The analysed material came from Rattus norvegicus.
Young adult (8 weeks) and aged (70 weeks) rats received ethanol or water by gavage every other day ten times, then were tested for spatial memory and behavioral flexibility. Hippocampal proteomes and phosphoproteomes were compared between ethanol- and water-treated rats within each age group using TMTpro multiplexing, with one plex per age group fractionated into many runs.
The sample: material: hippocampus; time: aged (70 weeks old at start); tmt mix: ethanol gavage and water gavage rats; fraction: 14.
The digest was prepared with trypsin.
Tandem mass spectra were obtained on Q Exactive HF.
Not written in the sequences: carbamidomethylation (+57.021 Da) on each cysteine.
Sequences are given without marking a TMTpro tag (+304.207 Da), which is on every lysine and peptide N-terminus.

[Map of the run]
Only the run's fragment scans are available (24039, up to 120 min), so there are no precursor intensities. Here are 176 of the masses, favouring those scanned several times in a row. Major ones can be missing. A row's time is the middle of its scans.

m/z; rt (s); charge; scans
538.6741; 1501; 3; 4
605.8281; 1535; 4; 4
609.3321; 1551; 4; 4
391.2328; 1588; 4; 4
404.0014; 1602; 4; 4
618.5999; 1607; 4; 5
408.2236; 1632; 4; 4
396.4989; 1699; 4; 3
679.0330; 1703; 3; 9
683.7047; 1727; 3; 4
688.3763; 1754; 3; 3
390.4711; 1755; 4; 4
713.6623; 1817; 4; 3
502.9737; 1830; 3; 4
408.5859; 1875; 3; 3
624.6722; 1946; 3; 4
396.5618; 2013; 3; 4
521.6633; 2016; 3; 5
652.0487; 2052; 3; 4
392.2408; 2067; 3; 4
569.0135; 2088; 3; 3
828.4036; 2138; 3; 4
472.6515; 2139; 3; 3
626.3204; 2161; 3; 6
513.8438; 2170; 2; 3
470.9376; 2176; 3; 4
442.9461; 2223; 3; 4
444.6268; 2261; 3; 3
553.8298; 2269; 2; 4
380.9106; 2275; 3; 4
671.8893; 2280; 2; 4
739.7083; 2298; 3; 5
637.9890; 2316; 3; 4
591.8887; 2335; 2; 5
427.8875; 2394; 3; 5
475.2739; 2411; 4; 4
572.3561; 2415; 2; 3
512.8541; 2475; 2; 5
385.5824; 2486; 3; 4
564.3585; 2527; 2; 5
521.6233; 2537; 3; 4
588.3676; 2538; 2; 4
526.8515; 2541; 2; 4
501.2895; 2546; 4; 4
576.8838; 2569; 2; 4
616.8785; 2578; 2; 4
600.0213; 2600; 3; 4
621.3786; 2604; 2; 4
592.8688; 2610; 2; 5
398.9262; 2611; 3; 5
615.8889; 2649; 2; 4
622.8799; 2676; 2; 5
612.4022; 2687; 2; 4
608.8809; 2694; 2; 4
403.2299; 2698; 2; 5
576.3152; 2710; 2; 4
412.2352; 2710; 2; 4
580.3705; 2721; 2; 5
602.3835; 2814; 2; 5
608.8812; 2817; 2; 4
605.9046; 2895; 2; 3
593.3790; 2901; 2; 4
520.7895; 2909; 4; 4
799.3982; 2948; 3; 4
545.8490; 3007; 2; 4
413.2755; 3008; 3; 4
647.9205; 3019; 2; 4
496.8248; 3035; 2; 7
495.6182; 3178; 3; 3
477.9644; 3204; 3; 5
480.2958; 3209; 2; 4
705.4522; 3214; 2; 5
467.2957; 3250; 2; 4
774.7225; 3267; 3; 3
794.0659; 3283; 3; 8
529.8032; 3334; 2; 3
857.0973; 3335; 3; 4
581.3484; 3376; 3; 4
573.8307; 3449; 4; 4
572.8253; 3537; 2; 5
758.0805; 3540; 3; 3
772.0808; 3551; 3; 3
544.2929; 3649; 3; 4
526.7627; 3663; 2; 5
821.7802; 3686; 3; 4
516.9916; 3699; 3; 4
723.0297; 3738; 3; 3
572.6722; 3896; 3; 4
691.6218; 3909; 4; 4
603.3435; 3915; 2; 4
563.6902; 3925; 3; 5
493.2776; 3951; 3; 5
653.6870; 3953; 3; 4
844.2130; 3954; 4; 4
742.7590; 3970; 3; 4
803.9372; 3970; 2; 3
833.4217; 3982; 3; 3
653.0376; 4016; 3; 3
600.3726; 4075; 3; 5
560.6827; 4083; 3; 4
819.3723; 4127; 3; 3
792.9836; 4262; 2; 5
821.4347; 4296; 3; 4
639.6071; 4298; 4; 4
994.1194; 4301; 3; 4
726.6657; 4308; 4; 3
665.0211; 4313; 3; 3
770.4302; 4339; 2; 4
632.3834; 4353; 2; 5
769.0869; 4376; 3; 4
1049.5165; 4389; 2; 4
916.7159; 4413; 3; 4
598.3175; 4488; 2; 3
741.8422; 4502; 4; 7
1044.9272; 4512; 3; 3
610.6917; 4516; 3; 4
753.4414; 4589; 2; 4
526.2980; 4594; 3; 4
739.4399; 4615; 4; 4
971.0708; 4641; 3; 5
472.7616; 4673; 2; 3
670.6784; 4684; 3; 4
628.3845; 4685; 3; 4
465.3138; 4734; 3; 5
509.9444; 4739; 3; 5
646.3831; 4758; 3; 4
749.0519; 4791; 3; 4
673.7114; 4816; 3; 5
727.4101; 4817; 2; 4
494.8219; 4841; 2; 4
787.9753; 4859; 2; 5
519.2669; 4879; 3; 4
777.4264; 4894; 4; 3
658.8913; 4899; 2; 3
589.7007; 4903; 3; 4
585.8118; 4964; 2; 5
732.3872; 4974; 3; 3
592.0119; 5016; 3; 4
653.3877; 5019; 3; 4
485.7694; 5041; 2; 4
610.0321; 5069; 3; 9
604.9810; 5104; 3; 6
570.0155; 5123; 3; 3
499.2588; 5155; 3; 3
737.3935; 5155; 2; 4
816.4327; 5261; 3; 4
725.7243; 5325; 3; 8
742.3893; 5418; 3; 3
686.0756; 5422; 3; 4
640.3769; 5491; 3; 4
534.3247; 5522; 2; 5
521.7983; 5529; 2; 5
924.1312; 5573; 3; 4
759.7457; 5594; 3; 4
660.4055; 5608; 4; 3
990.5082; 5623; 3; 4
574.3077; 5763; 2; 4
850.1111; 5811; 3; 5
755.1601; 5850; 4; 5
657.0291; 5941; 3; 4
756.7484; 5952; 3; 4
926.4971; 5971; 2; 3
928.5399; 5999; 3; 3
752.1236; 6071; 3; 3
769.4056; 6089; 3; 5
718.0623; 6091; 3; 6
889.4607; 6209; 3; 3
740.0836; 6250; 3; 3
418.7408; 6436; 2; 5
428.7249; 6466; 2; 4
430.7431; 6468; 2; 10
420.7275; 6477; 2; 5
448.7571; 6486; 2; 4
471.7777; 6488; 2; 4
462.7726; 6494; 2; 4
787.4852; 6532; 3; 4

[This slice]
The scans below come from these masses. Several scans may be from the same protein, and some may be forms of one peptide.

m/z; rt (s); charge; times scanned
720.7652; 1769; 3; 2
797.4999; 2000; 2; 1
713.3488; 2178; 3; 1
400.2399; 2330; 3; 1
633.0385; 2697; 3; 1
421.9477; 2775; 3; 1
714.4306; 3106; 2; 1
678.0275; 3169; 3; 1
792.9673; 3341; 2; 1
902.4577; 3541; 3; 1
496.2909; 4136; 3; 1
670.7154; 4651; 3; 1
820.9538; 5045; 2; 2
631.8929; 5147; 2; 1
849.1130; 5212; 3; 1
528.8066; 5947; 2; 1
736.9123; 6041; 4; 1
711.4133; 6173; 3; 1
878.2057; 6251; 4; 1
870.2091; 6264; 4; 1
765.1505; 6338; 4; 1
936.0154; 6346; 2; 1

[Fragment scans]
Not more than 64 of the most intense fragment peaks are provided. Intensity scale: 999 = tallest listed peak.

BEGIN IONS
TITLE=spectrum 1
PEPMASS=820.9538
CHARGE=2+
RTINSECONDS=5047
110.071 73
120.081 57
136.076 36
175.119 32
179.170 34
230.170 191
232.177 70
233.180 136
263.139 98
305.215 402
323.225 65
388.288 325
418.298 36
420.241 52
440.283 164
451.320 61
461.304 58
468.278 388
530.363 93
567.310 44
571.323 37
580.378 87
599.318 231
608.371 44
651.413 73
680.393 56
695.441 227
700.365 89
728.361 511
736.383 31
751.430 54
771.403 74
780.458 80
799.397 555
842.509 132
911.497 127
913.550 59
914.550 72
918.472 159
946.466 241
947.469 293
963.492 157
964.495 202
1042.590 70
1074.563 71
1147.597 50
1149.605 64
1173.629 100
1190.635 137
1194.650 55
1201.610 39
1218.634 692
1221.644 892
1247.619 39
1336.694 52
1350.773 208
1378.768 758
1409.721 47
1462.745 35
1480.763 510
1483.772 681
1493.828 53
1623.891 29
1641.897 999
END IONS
Possible sequences:
  YMEAFKPF, very strong
Protein: Importin subunit beta-1 (Kpnb1, F2Z3Q8)
Fragment annotation:
120.081 Imm-F
136.076 Imm-Y
263.139 y2
305.215 intact tag
440.283 a1
468.278 b1
571.323 a2
599.318 b2
651.413 internal AFK
695.441 y3
700.365 a3
728.361 b3
771.403 a4
780.458 internal EAFK
799.397 b4
842.509 y4
913.550 y5
918.472 a5
946.466 b5
1042.590 y6
1173.629 y7
1350.773 a6
1378.768 b6

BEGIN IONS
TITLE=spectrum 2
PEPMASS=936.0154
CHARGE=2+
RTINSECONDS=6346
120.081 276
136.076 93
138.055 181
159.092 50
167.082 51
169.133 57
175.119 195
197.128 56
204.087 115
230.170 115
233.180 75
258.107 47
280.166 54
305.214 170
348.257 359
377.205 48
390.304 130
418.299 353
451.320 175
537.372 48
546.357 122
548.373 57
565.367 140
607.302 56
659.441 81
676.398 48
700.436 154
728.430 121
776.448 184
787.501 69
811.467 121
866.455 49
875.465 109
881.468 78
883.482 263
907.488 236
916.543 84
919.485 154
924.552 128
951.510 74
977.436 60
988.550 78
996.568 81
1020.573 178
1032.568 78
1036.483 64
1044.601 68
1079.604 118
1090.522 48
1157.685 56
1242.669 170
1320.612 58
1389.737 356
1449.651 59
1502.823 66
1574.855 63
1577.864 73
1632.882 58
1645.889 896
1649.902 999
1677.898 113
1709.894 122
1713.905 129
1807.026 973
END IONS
Possible sequences:
  LFYM(ox)IPVFFAFR, very strong
Protein: Leukocyte receptor cluster member 4 (Mboat7, B5DFK0)
Fragment annotation:
120.081 Imm-F
136.076 Imm-Y
175.119 y1
305.214 intact tag
390.304 a1
418.299 b1
537.372 a2
565.367 b2
700.436 a3
728.430 b3
811.467 b4-CH4SO
866.455 y7-NH3
875.465 b4
883.482 y7
924.552 b5-CH4SO
988.550 b5
996.568 y8
1079.604 y9-CH4SO
1242.669 y10-CH4SO
1389.737 y11-CH4SO

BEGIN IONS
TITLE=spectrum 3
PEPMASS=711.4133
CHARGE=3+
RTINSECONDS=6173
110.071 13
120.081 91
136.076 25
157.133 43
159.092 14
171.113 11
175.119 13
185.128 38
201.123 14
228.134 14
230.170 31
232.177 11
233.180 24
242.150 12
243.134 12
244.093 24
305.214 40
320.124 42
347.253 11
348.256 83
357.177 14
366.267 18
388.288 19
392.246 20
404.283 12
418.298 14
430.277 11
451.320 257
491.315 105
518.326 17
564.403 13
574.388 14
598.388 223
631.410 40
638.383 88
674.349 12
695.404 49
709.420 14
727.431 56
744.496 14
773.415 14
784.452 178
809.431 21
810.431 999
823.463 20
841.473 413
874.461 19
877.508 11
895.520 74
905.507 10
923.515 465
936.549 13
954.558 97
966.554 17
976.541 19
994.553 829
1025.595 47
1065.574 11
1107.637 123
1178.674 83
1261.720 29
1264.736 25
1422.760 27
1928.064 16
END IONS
Possible sequences:
  SVFGDIALAIGGEFK, very strong
Protein: Importin subunit beta-1 (Kpnb1, F2Z3Q8)
Fragment annotation:
120.081 Imm-F
157.133 internal IA-CO
171.113 internal IG
185.128 internal IA
228.134 internal IGG
242.150 internal AIG
244.093 internal GGE
305.214 intact tag
320.124 internal FGD
357.177 internal GDIA
392.246 b1
451.320 y1
491.315 b2
598.388 y2
638.383 b3
695.404 b4
709.420 y3-H2O
727.431 y3
784.452 y4
810.431 b5
823.463 y5-H2O
841.473 y5
895.520 a6
905.507 b6-H2O
923.515 b6
936.549 y6-H2O
954.558 y6
966.554 a7
976.541 b7-H2O
994.553 b7
1025.595 y7
1107.637 b8
1178.674 b9

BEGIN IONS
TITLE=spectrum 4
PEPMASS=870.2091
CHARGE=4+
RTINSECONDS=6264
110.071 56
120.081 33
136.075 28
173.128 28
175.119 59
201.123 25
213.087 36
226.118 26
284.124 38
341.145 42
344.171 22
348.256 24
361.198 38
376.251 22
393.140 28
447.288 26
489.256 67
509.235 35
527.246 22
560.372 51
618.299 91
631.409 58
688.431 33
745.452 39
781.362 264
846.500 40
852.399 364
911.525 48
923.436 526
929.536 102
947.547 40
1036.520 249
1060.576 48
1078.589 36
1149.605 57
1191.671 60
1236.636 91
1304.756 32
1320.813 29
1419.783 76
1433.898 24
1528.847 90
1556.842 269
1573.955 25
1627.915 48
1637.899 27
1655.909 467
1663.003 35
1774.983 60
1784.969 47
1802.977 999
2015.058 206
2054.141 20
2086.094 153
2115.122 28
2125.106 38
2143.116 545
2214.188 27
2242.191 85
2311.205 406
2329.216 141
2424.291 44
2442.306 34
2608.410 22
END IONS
Possible sequences:
  AALAGGTTMILDHVFPDAGVSLLAAYEQWR, very strong
Protein: Dihydropyrimidinase-related protein 4 (Dpysl4, Q62951)
Fragment annotation:
110.071 Imm-H
120.081 Imm-F
136.075 Imm-Y
173.128 internal SL-CO
175.119 y1
201.123 internal SL
213.087 internal PD
284.124 internal PDA
341.145 internal PDAG
344.171 y2-NH3
348.256 a1
361.198 y2
376.251 b1
447.288 b2
489.256 y3
527.246 internal PDAGVS
560.372 b3
618.299 y4
631.409 b4
688.431 b5
745.452 b6
781.362 y5
846.500 b7
852.399 y6
923.436 y7
929.536 b8-H2O
947.547 b8
1036.520 y8
1060.576 b9-H2O
1078.589 b9
1149.605 y9
1191.671 b10
1236.636 y10
1304.756 b11
1419.783 b12
1528.847 a13
1556.842 b13
1627.915 a14
1637.899 b14-H2O
1655.909 b14
1774.983 a15
1784.969 b15-H2O
1802.977 b15
2015.058 b17
2086.094 b18
2115.122 a19
2125.106 b19-H2O
2143.116 b19
2214.188 a20
2242.191 b20
2311.205 b21-H2O
2329.216 b21
2424.291 b22-H2O
2442.306 b22
2608.410 b24-H2O

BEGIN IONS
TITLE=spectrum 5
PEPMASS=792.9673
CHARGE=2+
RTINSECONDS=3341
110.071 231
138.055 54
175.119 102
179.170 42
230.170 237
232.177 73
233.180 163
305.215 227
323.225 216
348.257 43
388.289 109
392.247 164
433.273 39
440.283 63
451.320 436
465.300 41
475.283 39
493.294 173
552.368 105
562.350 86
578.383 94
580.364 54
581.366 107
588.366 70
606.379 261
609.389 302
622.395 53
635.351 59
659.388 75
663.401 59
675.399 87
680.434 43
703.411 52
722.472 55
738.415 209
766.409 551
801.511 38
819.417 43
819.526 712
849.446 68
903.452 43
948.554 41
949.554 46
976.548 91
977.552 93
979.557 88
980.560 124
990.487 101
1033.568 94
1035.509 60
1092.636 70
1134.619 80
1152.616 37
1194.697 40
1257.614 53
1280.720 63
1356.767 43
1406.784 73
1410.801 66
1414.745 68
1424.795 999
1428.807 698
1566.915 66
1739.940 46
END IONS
Possible sequences:
  STLCPLGTK, very strong
Protein: RAS guanyl-releasing protein 1 (Rasgrp1, A0A8I6GLC0)
Fragment annotation:
305.215 intact tag
392.247 b1
451.320 y1
465.300 a2
475.283 b2-H2O
493.294 b2
552.368 y2
578.383 a3
588.366 b3-H2O
606.379 b3
609.389 y3
722.472 y4
738.415 a4
766.409 b4
801.511 y5-H2O
819.526 y5
948.554 a6
949.554 a6+i
976.548 b6
977.552 b6+i
979.557 y6
1033.568 b7
1092.636 y7
1134.619 b8

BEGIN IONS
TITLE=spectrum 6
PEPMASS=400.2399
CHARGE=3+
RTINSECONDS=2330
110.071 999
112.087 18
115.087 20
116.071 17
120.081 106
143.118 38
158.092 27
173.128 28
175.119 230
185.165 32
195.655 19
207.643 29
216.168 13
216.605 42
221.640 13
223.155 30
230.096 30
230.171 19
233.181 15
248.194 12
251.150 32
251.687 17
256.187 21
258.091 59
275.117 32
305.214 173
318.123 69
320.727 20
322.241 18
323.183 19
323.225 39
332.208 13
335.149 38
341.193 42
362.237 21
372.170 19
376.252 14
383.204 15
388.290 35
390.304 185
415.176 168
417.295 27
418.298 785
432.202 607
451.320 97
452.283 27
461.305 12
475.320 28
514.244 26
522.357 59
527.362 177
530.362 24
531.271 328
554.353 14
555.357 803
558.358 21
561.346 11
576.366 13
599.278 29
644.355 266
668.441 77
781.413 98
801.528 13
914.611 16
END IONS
Possible sequences:
  IHLVPCR, very strong
Protein: Aromatic-L-amino-acid decarboxylase (Ddc, P14173)
Fragment annotation:
110.071 Imm-H
112.087 Imm-R-NH3
158.092 y1-NH3
175.119 y1
216.605 y3^2
223.155 internal HL-CO
230.096 internal PC-CO
251.150 internal HL
258.091 internal PC
305.214 intact tag
318.123 y2-NH3
335.149 y2
390.304 a1
415.176 y3-NH3
418.298 b1
432.202 y3
514.244 y4-NH3
527.362 a2
531.271 y4
555.357 b2
644.355 y5
668.441 b3
781.413 y6

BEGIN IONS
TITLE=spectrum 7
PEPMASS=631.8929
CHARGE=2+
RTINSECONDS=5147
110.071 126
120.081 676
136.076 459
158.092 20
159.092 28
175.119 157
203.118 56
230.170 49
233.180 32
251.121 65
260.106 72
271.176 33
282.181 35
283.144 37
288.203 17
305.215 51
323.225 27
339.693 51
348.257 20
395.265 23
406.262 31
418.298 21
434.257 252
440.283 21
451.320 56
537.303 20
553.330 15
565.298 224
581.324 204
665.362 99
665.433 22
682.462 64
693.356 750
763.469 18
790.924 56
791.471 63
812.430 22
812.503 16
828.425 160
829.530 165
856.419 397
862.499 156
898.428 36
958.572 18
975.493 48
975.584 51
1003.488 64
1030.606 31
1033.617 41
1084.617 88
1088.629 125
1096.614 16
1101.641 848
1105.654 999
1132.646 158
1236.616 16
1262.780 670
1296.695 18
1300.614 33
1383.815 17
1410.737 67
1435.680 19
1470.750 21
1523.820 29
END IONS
Possible sequences:
  EFPLAILR, very strong
Protein: Sialate:O-sulfotransferase 1 (Wscd1, Q505J3)
Fragment annotation:
120.081 Imm-F
158.092 y1-NH3
175.119 y1
271.176 y2-NH3
282.181 internal PLA
288.203 y2
305.215 intact tag
395.265 internal PLAI
406.262 a1
434.257 b1
553.330 a2
581.324 b2
665.433 y6-NH3
682.462 y6
812.503 y7-NH3
829.530 y7
862.499 b5
975.584 b6
1262.780 precursor

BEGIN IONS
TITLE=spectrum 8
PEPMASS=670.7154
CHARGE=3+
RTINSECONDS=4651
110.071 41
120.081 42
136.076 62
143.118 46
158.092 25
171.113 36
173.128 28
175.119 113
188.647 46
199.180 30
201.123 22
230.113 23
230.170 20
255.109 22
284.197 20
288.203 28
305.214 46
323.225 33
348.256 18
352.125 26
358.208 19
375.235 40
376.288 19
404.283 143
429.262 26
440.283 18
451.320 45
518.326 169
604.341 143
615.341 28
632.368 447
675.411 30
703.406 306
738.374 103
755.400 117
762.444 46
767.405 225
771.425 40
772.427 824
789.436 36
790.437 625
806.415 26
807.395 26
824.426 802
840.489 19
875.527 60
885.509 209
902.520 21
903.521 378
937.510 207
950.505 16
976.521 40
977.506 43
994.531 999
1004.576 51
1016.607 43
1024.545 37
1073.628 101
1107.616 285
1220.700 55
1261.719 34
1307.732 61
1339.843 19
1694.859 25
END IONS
Possible sequences:
  VNNASLIGLGYTQSLR, very strong
Protein: Non-selective voltage-gated ion channel VDAC3 (Vdac3, Q9R1Z0)
Fragment annotation:
136.076 Imm-Y
143.118 internal IG-CO
158.092 y1-NH3
171.113 internal IG
173.128 internal SL-CO
175.119 y1
201.123 internal SL
230.113 internal TQ
284.197 internal LIG
288.203 y2
305.214 intact tag
358.208 y3-NH3
375.235 y3
376.288 a1
404.283 b1
518.326 b2
604.341 y5
615.341 b3-NH3
632.368 b3
675.411 a4
703.406 b4
762.444 a5
767.405 y6
772.427 b5-H2O
790.437 b5
806.415 y7-H2O
807.395 y7-NH3
824.426 y7
875.527 a6
885.509 b6-H2O
903.521 b6
937.510 y8
976.521 y9-H2O
977.506 y9-NH3
994.531 y9
1016.607 b7
1073.628 b8
1107.616 y10
1220.700 y11
1307.732 y12

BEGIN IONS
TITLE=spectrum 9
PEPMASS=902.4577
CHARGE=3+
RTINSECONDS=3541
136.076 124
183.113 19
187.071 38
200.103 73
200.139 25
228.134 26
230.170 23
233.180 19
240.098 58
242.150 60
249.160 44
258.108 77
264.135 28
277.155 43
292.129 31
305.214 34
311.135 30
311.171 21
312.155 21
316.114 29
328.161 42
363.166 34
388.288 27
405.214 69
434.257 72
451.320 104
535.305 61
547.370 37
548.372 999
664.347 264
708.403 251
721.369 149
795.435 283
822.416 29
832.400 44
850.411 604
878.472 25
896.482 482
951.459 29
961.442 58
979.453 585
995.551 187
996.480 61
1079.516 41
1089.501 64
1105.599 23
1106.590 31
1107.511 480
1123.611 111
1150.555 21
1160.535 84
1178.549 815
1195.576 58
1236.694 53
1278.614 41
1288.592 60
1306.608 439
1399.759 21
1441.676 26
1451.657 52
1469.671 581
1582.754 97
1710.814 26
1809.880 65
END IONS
Possible sequences:
  ETEGEEQAQYLQVTSCPK, very strong
Protein: Potassium voltage-gated channel subfamily A member 2 (Kcna2, P63142)
Fragment annotation:
136.076 Imm-Y
187.071 internal EG
200.103 internal QA
200.139 internal QV-CO
228.134 internal QV
240.098 internal EQ-H2O
242.150 internal LQ
249.160 internal YL-CO
258.108 internal EQ
264.135 internal QY-CO
277.155 internal YL
292.129 internal QY
305.214 intact tag
316.114 internal EGE
328.161 internal QAQ
363.166 internal AQY
405.214 internal QYL
434.257 b1
451.320 y1
535.305 b2
548.372 y2
664.347 b3
708.403 y3
721.369 b4
795.435 y4
822.416 a5
832.400 b5-H2O
850.411 b5
878.472 y5-H2O
896.482 y5
951.459 a6
961.442 b6-H2O
979.453 b6
995.551 y6
1079.516 a7
1089.501 b7-H2O
1105.599 y7-H2O
1106.590 y7-NH3
1107.511 b7
1123.611 y7
1150.555 a8
1160.535 b8-H2O
1178.549 b8
1236.694 y8
1278.614 a9
1288.592 b9-H2O
1306.608 b9
1399.759 y9
1441.676 a10
1451.657 b10-H2O
1469.671 b10
1582.754 b11
1710.814 b12
1809.880 b13

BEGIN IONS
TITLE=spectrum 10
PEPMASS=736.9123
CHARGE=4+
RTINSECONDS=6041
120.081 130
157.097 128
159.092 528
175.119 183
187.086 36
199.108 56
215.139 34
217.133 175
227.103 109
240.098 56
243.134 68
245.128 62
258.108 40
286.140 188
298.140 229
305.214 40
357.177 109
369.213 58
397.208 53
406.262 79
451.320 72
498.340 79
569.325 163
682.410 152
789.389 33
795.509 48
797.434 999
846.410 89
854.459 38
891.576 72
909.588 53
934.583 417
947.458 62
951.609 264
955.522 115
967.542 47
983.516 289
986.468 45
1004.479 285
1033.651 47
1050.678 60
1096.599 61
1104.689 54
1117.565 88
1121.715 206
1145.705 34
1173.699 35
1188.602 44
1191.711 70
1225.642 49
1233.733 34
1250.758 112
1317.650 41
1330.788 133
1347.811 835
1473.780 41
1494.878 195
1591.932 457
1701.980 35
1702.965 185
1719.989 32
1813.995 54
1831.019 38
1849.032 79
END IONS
Possible sequences:
  TYLDWLEQPFPEAVPSLRPLLR, very strong
Protein: Leukocyte receptor cluster member 4 (Mboat7, B5DFK0)
Fragment annotation:
120.081 Imm-F
159.092 Imm-W
175.119 y1
199.108 internal PE-CO
215.139 internal LE-CO
217.133 internal PF-CO
227.103 internal PE
240.098 internal EQ-H2O
243.134 internal LE
245.128 internal PF
258.108 internal EQ
298.140 internal PEA
305.214 intact tag
397.208 internal PEAV
406.262 b1
498.340 y4
569.325 b2
682.410 b3
797.434 b4
934.583 y8-NH3
951.609 y8
955.522 a5
983.516 b5
1033.651 y9-NH3
1050.678 y9
1096.599 b6
1104.689 y10-NH3
1121.715 y10
1225.642 b7
1233.733 y11-NH3
1250.758 y11
1330.788 y12-NH3
1347.811 y12
1494.878 y13
1591.932 y14
1701.980 y15-H2O
1702.965 y15-NH3
1719.989 y15
1831.019 y16-H2O
1849.032 y16

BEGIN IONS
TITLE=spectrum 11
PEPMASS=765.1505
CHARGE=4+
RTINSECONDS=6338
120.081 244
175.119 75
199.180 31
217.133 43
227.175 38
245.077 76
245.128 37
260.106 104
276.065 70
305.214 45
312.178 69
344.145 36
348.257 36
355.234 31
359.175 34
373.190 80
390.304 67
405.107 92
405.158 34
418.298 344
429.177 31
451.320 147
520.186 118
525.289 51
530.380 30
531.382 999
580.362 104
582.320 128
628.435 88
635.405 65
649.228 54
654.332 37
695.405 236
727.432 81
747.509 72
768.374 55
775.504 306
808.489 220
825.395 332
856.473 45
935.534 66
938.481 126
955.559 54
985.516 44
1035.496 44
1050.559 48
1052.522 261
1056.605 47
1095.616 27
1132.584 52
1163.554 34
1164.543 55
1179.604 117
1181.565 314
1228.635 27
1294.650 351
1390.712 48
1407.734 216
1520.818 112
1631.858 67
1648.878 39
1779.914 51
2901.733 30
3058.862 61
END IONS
Possible sequences:
  ILPFCDEVMQLLLENLGNENVHR, very strong
Protein: Importin subunit beta-1 (Kpnb1, F2Z3Q8)
Fragment annotation:
120.081 Imm-F
175.119 y1
199.180 internal LL-CO
217.133 internal PF-CO
227.175 internal LL
245.077 internal DE
245.128 internal PF
260.106 internal MQ
276.065 internal CD
305.214 intact tag
312.178 y2
344.145 internal DEV
355.234 internal QLL
359.175 internal VMQ
373.190 internal MQL
390.304 a1
405.107 internal CDE
405.158 internal PFC
418.298 b1
520.186 internal PFCD
525.289 y4
531.382 b2
628.435 b3
649.228 internal PFCDE
654.332 y5
747.509 a4
768.374 y6
775.504 b4
825.395 y7
935.534 b5
938.481 y8
1035.496 y9-NH3
1050.559 b6
1052.522 y9
1163.554 y10-H2O
1164.543 y10-NH3
1179.604 b7
1181.565 y10
1294.650 y11
1390.712 y12-NH3
1407.734 y12
1520.818 y13
1631.858 y14-NH3
1648.878 y14
1779.914 y15

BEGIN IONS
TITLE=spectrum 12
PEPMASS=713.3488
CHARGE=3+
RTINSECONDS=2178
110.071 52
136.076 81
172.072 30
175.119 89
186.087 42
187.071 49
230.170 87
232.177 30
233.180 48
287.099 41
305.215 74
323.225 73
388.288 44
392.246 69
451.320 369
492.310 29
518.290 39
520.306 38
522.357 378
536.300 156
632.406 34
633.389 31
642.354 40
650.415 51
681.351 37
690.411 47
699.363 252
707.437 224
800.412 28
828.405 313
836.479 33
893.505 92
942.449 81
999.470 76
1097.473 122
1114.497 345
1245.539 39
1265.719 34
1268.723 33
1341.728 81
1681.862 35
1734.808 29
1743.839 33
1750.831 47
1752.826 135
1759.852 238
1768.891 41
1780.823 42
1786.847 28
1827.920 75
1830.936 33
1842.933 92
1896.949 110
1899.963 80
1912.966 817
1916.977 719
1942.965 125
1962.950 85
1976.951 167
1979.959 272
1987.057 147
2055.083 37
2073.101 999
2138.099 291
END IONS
Possible sequences:
  SGSYENGDMGEGQAK, very strong
Protein: Inositol 1,4,5-trisphosphate-gated calcium channel ITPR2 (Itpr2, P29995)
Fragment annotation:
136.076 Imm-Y
287.099 internal NGD
305.215 intact tag
392.246 b1
451.320 y1
518.290 b3-H2O
522.357 y2
536.300 b3
632.406 y3-H2O
633.389 y3-NH3
650.415 y3
681.351 b4-H2O
690.411 y4-NH3
699.363 b4
707.437 y4
800.412 a5
828.405 b5
836.479 y5
893.505 y6
942.449 b6
999.470 b7
1097.473 b8-NH3
1114.497 b8
1245.539 b9

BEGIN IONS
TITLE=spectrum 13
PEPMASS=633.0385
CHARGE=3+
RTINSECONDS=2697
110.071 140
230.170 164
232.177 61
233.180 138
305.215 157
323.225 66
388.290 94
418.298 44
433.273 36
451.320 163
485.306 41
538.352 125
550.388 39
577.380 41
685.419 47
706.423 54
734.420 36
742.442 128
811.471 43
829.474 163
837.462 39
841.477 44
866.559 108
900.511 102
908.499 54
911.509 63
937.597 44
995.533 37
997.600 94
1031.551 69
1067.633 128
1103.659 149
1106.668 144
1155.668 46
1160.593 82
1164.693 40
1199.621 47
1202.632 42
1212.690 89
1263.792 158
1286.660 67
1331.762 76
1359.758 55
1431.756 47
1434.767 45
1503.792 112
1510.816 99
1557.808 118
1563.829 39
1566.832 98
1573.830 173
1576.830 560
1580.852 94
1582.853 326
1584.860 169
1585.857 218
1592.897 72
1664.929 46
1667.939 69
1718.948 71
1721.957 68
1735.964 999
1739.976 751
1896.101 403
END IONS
Possible sequences:
  KEMASGFSK, very strong
Protein: Leukocyte receptor cluster member 4 (Mboat7, B5DFK0)
Fragment annotation:
305.215 intact tag
451.320 y1
538.352 y2
685.419 y3
742.442 y4
829.474 y5
866.559 b2
900.511 y6
997.600 b3
1031.551 y7
1155.668 b5
1160.593 y8
1212.690 b6
1331.762 a7
1359.758 b7

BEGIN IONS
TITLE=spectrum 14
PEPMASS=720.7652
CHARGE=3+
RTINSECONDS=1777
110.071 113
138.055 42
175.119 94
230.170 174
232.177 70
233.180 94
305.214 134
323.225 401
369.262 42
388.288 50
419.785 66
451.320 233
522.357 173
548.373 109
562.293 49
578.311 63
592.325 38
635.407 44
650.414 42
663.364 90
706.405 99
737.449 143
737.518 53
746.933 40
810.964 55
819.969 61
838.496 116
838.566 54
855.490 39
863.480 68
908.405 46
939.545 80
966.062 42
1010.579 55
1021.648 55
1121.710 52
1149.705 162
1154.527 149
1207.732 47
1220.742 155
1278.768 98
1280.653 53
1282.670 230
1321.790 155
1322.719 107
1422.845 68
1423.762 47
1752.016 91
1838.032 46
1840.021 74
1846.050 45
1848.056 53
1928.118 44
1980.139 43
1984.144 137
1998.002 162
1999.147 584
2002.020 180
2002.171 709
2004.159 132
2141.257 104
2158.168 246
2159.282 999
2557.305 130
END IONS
Possible sequences:
  KTPSQATTSQAK, very strong
Protein: Leukocyte receptor cluster member 4 (Mboat7, B5DFK0)
Fragment annotation:
305.214 intact tag
369.262 b1^2
419.785 b2^2
451.320 y1
522.357 y2
650.414 y3
737.449 y4
737.518 b1
746.933 b9-H2O^2
810.964 b10-H2O^2
819.969 b10^2
838.496 y5
838.566 b2
855.490 b11^2
939.545 y6
1010.579 y7
1322.719 y10
1423.762 y11

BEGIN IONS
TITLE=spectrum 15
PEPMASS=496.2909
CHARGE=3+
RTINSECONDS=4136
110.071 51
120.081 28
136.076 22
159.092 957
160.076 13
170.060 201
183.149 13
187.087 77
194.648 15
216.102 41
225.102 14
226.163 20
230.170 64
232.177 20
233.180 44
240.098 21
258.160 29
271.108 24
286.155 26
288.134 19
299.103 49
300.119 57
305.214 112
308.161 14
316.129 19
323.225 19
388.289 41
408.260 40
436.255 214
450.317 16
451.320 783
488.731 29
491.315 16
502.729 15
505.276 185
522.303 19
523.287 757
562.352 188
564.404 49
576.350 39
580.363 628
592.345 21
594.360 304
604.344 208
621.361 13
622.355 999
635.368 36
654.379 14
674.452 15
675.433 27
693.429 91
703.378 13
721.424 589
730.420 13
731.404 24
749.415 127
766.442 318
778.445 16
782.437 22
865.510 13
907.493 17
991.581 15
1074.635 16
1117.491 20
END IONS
Possible sequences:
  MSVVWEK, very strong
Protein: Dihydropyrimidinase-related protein 4 (Dpysl4, Q62951)
Fragment annotation:
159.092 Imm-W
226.163 y1^2
258.160 internal VW-CO
286.155 internal VW
288.134 internal WE-CO
305.214 intact tag
316.129 internal WE
408.260 a1
436.255 b1
451.320 y1
505.276 b2-H2O
523.287 b2
562.352 y2-H2O
580.363 y2
594.360 a3
604.344 b3-H2O
622.355 b3
693.429 a4
721.424 b4
749.415 y3-NH3
766.442 y3
865.510 y4

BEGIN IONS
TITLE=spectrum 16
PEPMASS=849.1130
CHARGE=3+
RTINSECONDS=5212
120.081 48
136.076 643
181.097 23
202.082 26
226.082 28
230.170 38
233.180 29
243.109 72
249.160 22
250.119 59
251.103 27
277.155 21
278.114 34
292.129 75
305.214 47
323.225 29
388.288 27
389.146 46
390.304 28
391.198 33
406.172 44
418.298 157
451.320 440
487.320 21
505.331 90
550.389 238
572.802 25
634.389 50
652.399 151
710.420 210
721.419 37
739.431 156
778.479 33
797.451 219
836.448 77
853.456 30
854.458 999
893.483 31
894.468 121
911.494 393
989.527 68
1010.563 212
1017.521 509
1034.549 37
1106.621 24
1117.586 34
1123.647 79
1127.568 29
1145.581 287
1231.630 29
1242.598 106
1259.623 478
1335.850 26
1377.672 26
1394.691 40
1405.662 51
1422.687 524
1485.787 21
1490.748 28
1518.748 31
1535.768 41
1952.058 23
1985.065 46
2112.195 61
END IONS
Possible sequences:
  ISFSDYQNYLVNSCVK, very strong
Protein: RAS guanyl-releasing protein 1 (Rasgrp1, A0A8I6GLC0)
Fragment annotation:
120.081 Imm-F
136.076 Imm-Y
202.082 internal NS
243.109 internal QN
249.160 internal YL-CO
250.119 internal NY-CO
277.155 internal YL
278.114 internal NY
292.129 internal YQ
305.214 intact tag
390.304 a1
391.198 internal NYL
406.172 internal YQN
418.298 b1
451.320 y1
487.320 b2-H2O
505.331 b2
550.389 y2
634.389 b3-H2O
652.399 b3
710.420 y3
721.419 b4-H2O
739.431 b4
797.451 y4
836.448 b5-H2O
854.458 b5
893.483 y5-H2O
894.468 y5-NH3
911.494 y5
989.527 a6
1010.563 y6
1017.521 b6
1106.621 y7-NH3
1117.586 a7
1123.647 y7
1127.568 b7-H2O
1145.581 b7
1231.630 a8
1242.598 b8-NH3
1259.623 b8
1394.691 a9
1405.662 b9-NH3
1422.687 b9
1518.748 b10-NH3
1535.768 b10

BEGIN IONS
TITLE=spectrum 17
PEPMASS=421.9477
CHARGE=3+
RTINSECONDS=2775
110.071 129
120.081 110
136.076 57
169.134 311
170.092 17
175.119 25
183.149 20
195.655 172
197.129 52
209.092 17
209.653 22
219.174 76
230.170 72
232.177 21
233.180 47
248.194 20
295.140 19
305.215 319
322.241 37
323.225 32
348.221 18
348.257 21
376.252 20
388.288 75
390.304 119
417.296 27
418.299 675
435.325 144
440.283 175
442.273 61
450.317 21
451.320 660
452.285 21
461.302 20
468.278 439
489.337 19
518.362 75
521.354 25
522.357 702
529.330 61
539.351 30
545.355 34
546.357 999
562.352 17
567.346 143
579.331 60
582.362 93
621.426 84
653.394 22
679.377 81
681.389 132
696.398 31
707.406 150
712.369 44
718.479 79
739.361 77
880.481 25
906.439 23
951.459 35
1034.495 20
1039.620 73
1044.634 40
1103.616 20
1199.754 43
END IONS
Possible sequences: no confident match

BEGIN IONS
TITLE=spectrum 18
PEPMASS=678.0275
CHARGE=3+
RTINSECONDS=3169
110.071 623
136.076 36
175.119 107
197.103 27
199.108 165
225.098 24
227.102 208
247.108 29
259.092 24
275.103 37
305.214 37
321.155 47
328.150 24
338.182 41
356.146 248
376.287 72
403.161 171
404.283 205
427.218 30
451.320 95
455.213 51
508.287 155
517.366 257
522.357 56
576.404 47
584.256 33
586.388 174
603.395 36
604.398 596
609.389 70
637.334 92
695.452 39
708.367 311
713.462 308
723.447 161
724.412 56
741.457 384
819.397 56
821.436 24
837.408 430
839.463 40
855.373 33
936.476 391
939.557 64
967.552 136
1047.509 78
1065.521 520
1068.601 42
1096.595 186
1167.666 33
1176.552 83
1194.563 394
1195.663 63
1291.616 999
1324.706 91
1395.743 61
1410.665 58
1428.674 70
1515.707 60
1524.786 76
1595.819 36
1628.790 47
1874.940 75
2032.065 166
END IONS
Possible sequences:
  VLSHPEEVEAEAVYR, very strong
Protein: Dihydropyrimidinase-related protein 4 (Dpysl4, Q62951)
Fragment annotation:
110.071 Imm-H
136.076 Imm-Y
175.119 y1
197.103 internal SH-CO
199.108 internal PE-CO
225.098 internal SH
227.102 internal PE
259.092 internal EE
305.214 intact tag
321.155 y2-NH3
338.182 y2
356.146 internal PEE
376.287 a1
404.283 b1
455.213 internal PEEV
508.287 y4
517.366 b2
576.404 a3
584.256 internal PEEVE
586.388 b3-H2O
604.398 b3
637.334 y5
708.367 y6
713.462 a4
723.447 b4-H2O
741.457 b4
819.397 y7-H2O
837.408 y7
936.476 y8
939.557 a6
967.552 b6
1047.509 y9-H2O
1065.521 y9
1068.601 a7
1096.595 b7
1167.666 a8
1176.552 y10-H2O
1194.563 y10
1195.663 b8
1291.616 y11
1324.706 b9
1395.743 b10
1410.665 y12-H2O
1428.674 y12
1515.707 y13
1524.786 b11
1595.819 b12
1628.790 y14
2032.065 precursor

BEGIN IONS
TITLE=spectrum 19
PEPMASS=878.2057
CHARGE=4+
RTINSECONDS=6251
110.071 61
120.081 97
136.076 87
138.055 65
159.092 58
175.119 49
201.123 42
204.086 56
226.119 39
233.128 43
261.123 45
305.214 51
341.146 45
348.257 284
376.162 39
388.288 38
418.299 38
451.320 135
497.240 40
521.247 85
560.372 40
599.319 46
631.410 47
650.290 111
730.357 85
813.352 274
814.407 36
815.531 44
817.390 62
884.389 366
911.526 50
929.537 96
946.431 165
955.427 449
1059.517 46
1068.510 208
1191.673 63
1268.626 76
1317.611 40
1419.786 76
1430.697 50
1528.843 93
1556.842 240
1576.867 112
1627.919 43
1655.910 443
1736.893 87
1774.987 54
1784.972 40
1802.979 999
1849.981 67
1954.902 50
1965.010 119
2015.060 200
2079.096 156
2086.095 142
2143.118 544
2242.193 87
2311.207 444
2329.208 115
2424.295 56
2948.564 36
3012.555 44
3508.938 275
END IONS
Compared with scan 4, the neutral mass is about 31.99 Da heavier. Shared peaks include that scan's b14, b15, b17, b18, b19, b20, b21 and y1. Shifted by that mass: that scan's y3 to 521.247, y4 to 650.290, y5 to 813.352, y6 to 884.389, y7 to 955.427.
Possible sequences:
  AALAGGTTMILDHVFPDAGVSLLAAYEQW(diox)R, strong
Protein: Dihydropyrimidinase-related protein 4 (Dpysl4, Q62951)
Fragment annotation:
110.071 Imm-H
120.081 Imm-F
136.076 Imm-Y
159.092 Imm-W
175.119 y1
201.123 internal SL
261.123 y3^2
305.214 intact tag
341.146 internal PDAG
348.257 a1
376.162 y2-NH3
521.247 y3
560.372 b3
631.410 b4
650.290 y4
813.352 y5
884.389 y6
929.537 b8-H2O
955.427 y7
1068.510 y8
1191.673 b10
1268.626 y10
1419.786 b12
1528.843 a13
1556.842 b13
1627.919 a14
1655.910 b14
1774.987 a15
1784.972 b15-H2O
1802.979 b15
2015.060 b17
2086.095 b18
2143.118 b19
2242.193 b20
2311.207 b21-H2O
2329.208 b21
2424.295 b22-H2O

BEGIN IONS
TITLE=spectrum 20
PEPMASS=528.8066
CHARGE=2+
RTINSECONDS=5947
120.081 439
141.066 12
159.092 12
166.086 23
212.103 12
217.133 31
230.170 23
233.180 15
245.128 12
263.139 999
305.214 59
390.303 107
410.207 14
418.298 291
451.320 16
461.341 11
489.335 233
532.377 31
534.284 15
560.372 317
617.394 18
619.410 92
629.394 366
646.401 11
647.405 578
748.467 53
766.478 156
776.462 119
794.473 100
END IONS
Possible sequences:
  IAASFPF, very strong
Protein: RAS guanyl-releasing protein 1 (Rasgrp1, A0A8I6GLC0)
Fragment annotation:
120.081 Imm-F
166.086 y1
245.128 y2-H2O
263.139 y2
305.214 intact tag
390.303 a1
410.207 y3
418.298 b1
461.341 a2
489.335 b2
532.377 a3
560.372 b3
619.410 a4
629.394 b4-H2O
647.405 b4
766.478 a5
776.462 b5-H2O
794.473 b5

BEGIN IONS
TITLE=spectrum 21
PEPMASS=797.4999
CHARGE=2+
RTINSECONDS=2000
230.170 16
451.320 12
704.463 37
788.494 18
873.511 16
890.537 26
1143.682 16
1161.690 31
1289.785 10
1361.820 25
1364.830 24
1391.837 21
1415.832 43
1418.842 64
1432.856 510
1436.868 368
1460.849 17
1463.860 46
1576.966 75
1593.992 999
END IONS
Possible sequences:
  TQSLRPGVK, moderate
Protein: Non-selective voltage-gated ion channel VDAC3 (Vdac3, Q9R1Z0), if the peptide is right
Fragment annotation:
451.320 y1
704.463 y4
788.494 precursor-H2O^2
873.511 b5-NH3
890.537 b5
1143.682 b8
1593.992 precursor

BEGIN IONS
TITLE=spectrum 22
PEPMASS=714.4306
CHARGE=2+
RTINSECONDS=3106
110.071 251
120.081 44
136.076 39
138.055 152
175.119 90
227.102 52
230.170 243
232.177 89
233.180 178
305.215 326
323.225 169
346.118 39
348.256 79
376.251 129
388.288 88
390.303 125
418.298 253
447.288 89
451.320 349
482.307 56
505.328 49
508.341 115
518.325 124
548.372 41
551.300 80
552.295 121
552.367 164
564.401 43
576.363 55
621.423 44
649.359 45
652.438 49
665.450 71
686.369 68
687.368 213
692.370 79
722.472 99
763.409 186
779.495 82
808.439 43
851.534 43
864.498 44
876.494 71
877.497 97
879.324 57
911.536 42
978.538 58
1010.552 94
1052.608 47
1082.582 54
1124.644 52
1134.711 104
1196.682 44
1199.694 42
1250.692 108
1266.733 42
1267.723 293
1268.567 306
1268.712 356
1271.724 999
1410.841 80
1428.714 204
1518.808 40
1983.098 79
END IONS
Possible sequences:
  AAAMGTLGK, very strong
Protein: RAS guanyl-releasing protein 1 (Rasgrp1, A0A8I6GLC0)
Fragment annotation:
305.215 intact tag
348.256 a1
376.251 b1
447.288 b2
451.320 y1
508.341 y2
518.325 b3
621.423 y3
722.472 y4
779.495 y5
1052.608 y8

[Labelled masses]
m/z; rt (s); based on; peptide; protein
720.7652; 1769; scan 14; KTPSQATTSQAK; Mboat7
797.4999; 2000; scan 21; TQSLRPGVK (uncertain); Vdac3, if the peptide is right
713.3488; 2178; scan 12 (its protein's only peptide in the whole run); SGSYENGDMGEGQAK; Itpr2 (rests on one peptide)
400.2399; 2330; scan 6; IHLVPCR; Ddc
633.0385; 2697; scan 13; KEMASGFSK; Mboat7
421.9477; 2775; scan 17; unlabelled; -
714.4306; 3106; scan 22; AAAMGTLGK; Rasgrp1
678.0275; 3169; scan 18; VLSHPEEVEAEAVYR; Dpysl4
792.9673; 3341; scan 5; STLCPLGTK; Rasgrp1
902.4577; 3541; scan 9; ETEGEEQAQYLQVTSCPK; Kcna2
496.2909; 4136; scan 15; MSVVWEK; Dpysl4
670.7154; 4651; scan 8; VNNASLIGLGYTQSLR; Vdac3
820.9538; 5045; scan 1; YMEAFKPF; Kpnb1
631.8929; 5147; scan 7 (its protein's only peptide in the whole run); EFPLAILR; Wscd1 (rests on one peptide)
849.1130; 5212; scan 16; ISFSDYQNYLVNSCVK; Rasgrp1
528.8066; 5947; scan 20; IAASFPF; Rasgrp1
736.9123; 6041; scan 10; TYLDWLEQPFPEAVPSLRPLLR; Mboat7
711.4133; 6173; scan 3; SVFGDIALAIGGEFK; Kpnb1
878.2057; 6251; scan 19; AALAGGTTMILDHVFPDAGVSLLAAYEQW(diox)R; Dpysl4
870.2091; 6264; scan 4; AALAGGTTMILDHVFPDAGVSLLAAYEQWR; Dpysl4
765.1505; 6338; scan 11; ILPFCDEVMQLLLENLGNENVHR; Kpnb1
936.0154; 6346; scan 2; LFYM(ox)IPVFFAFR; Mboat7

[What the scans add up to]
- Scans 1, 3 and 11: 3 peptides of Importin subunit beta-1 (Kpnb1, F2Z3Q8). These scans cover residues 646-653, 685-707 and 715-729 of its 876 residues.
- Scans 2, 10, 13 and 14: 4 peptides of Leukocyte receptor cluster member 4 (Mboat7, B5DFK0). These scans cover residues 128-136, 172-193, 231-242 and 456-467 of its 473 residues.
- Scans 4, 15, 18 and 19: 3 peptides of Dihydropyrimidinase-related protein 4 (Dpysl4, Q62951). These scans cover residues 87-116, 216-230 and 354-360 of its 564 residues.
- Scans 5, 16, 20 and 22: 4 peptides of RAS guanyl-releasing protein 1 (Rasgrp1, A0A8I6GLC0). These scans cover residues 98-106, 298-313, 572-578 and 686-694 of its 869 residues.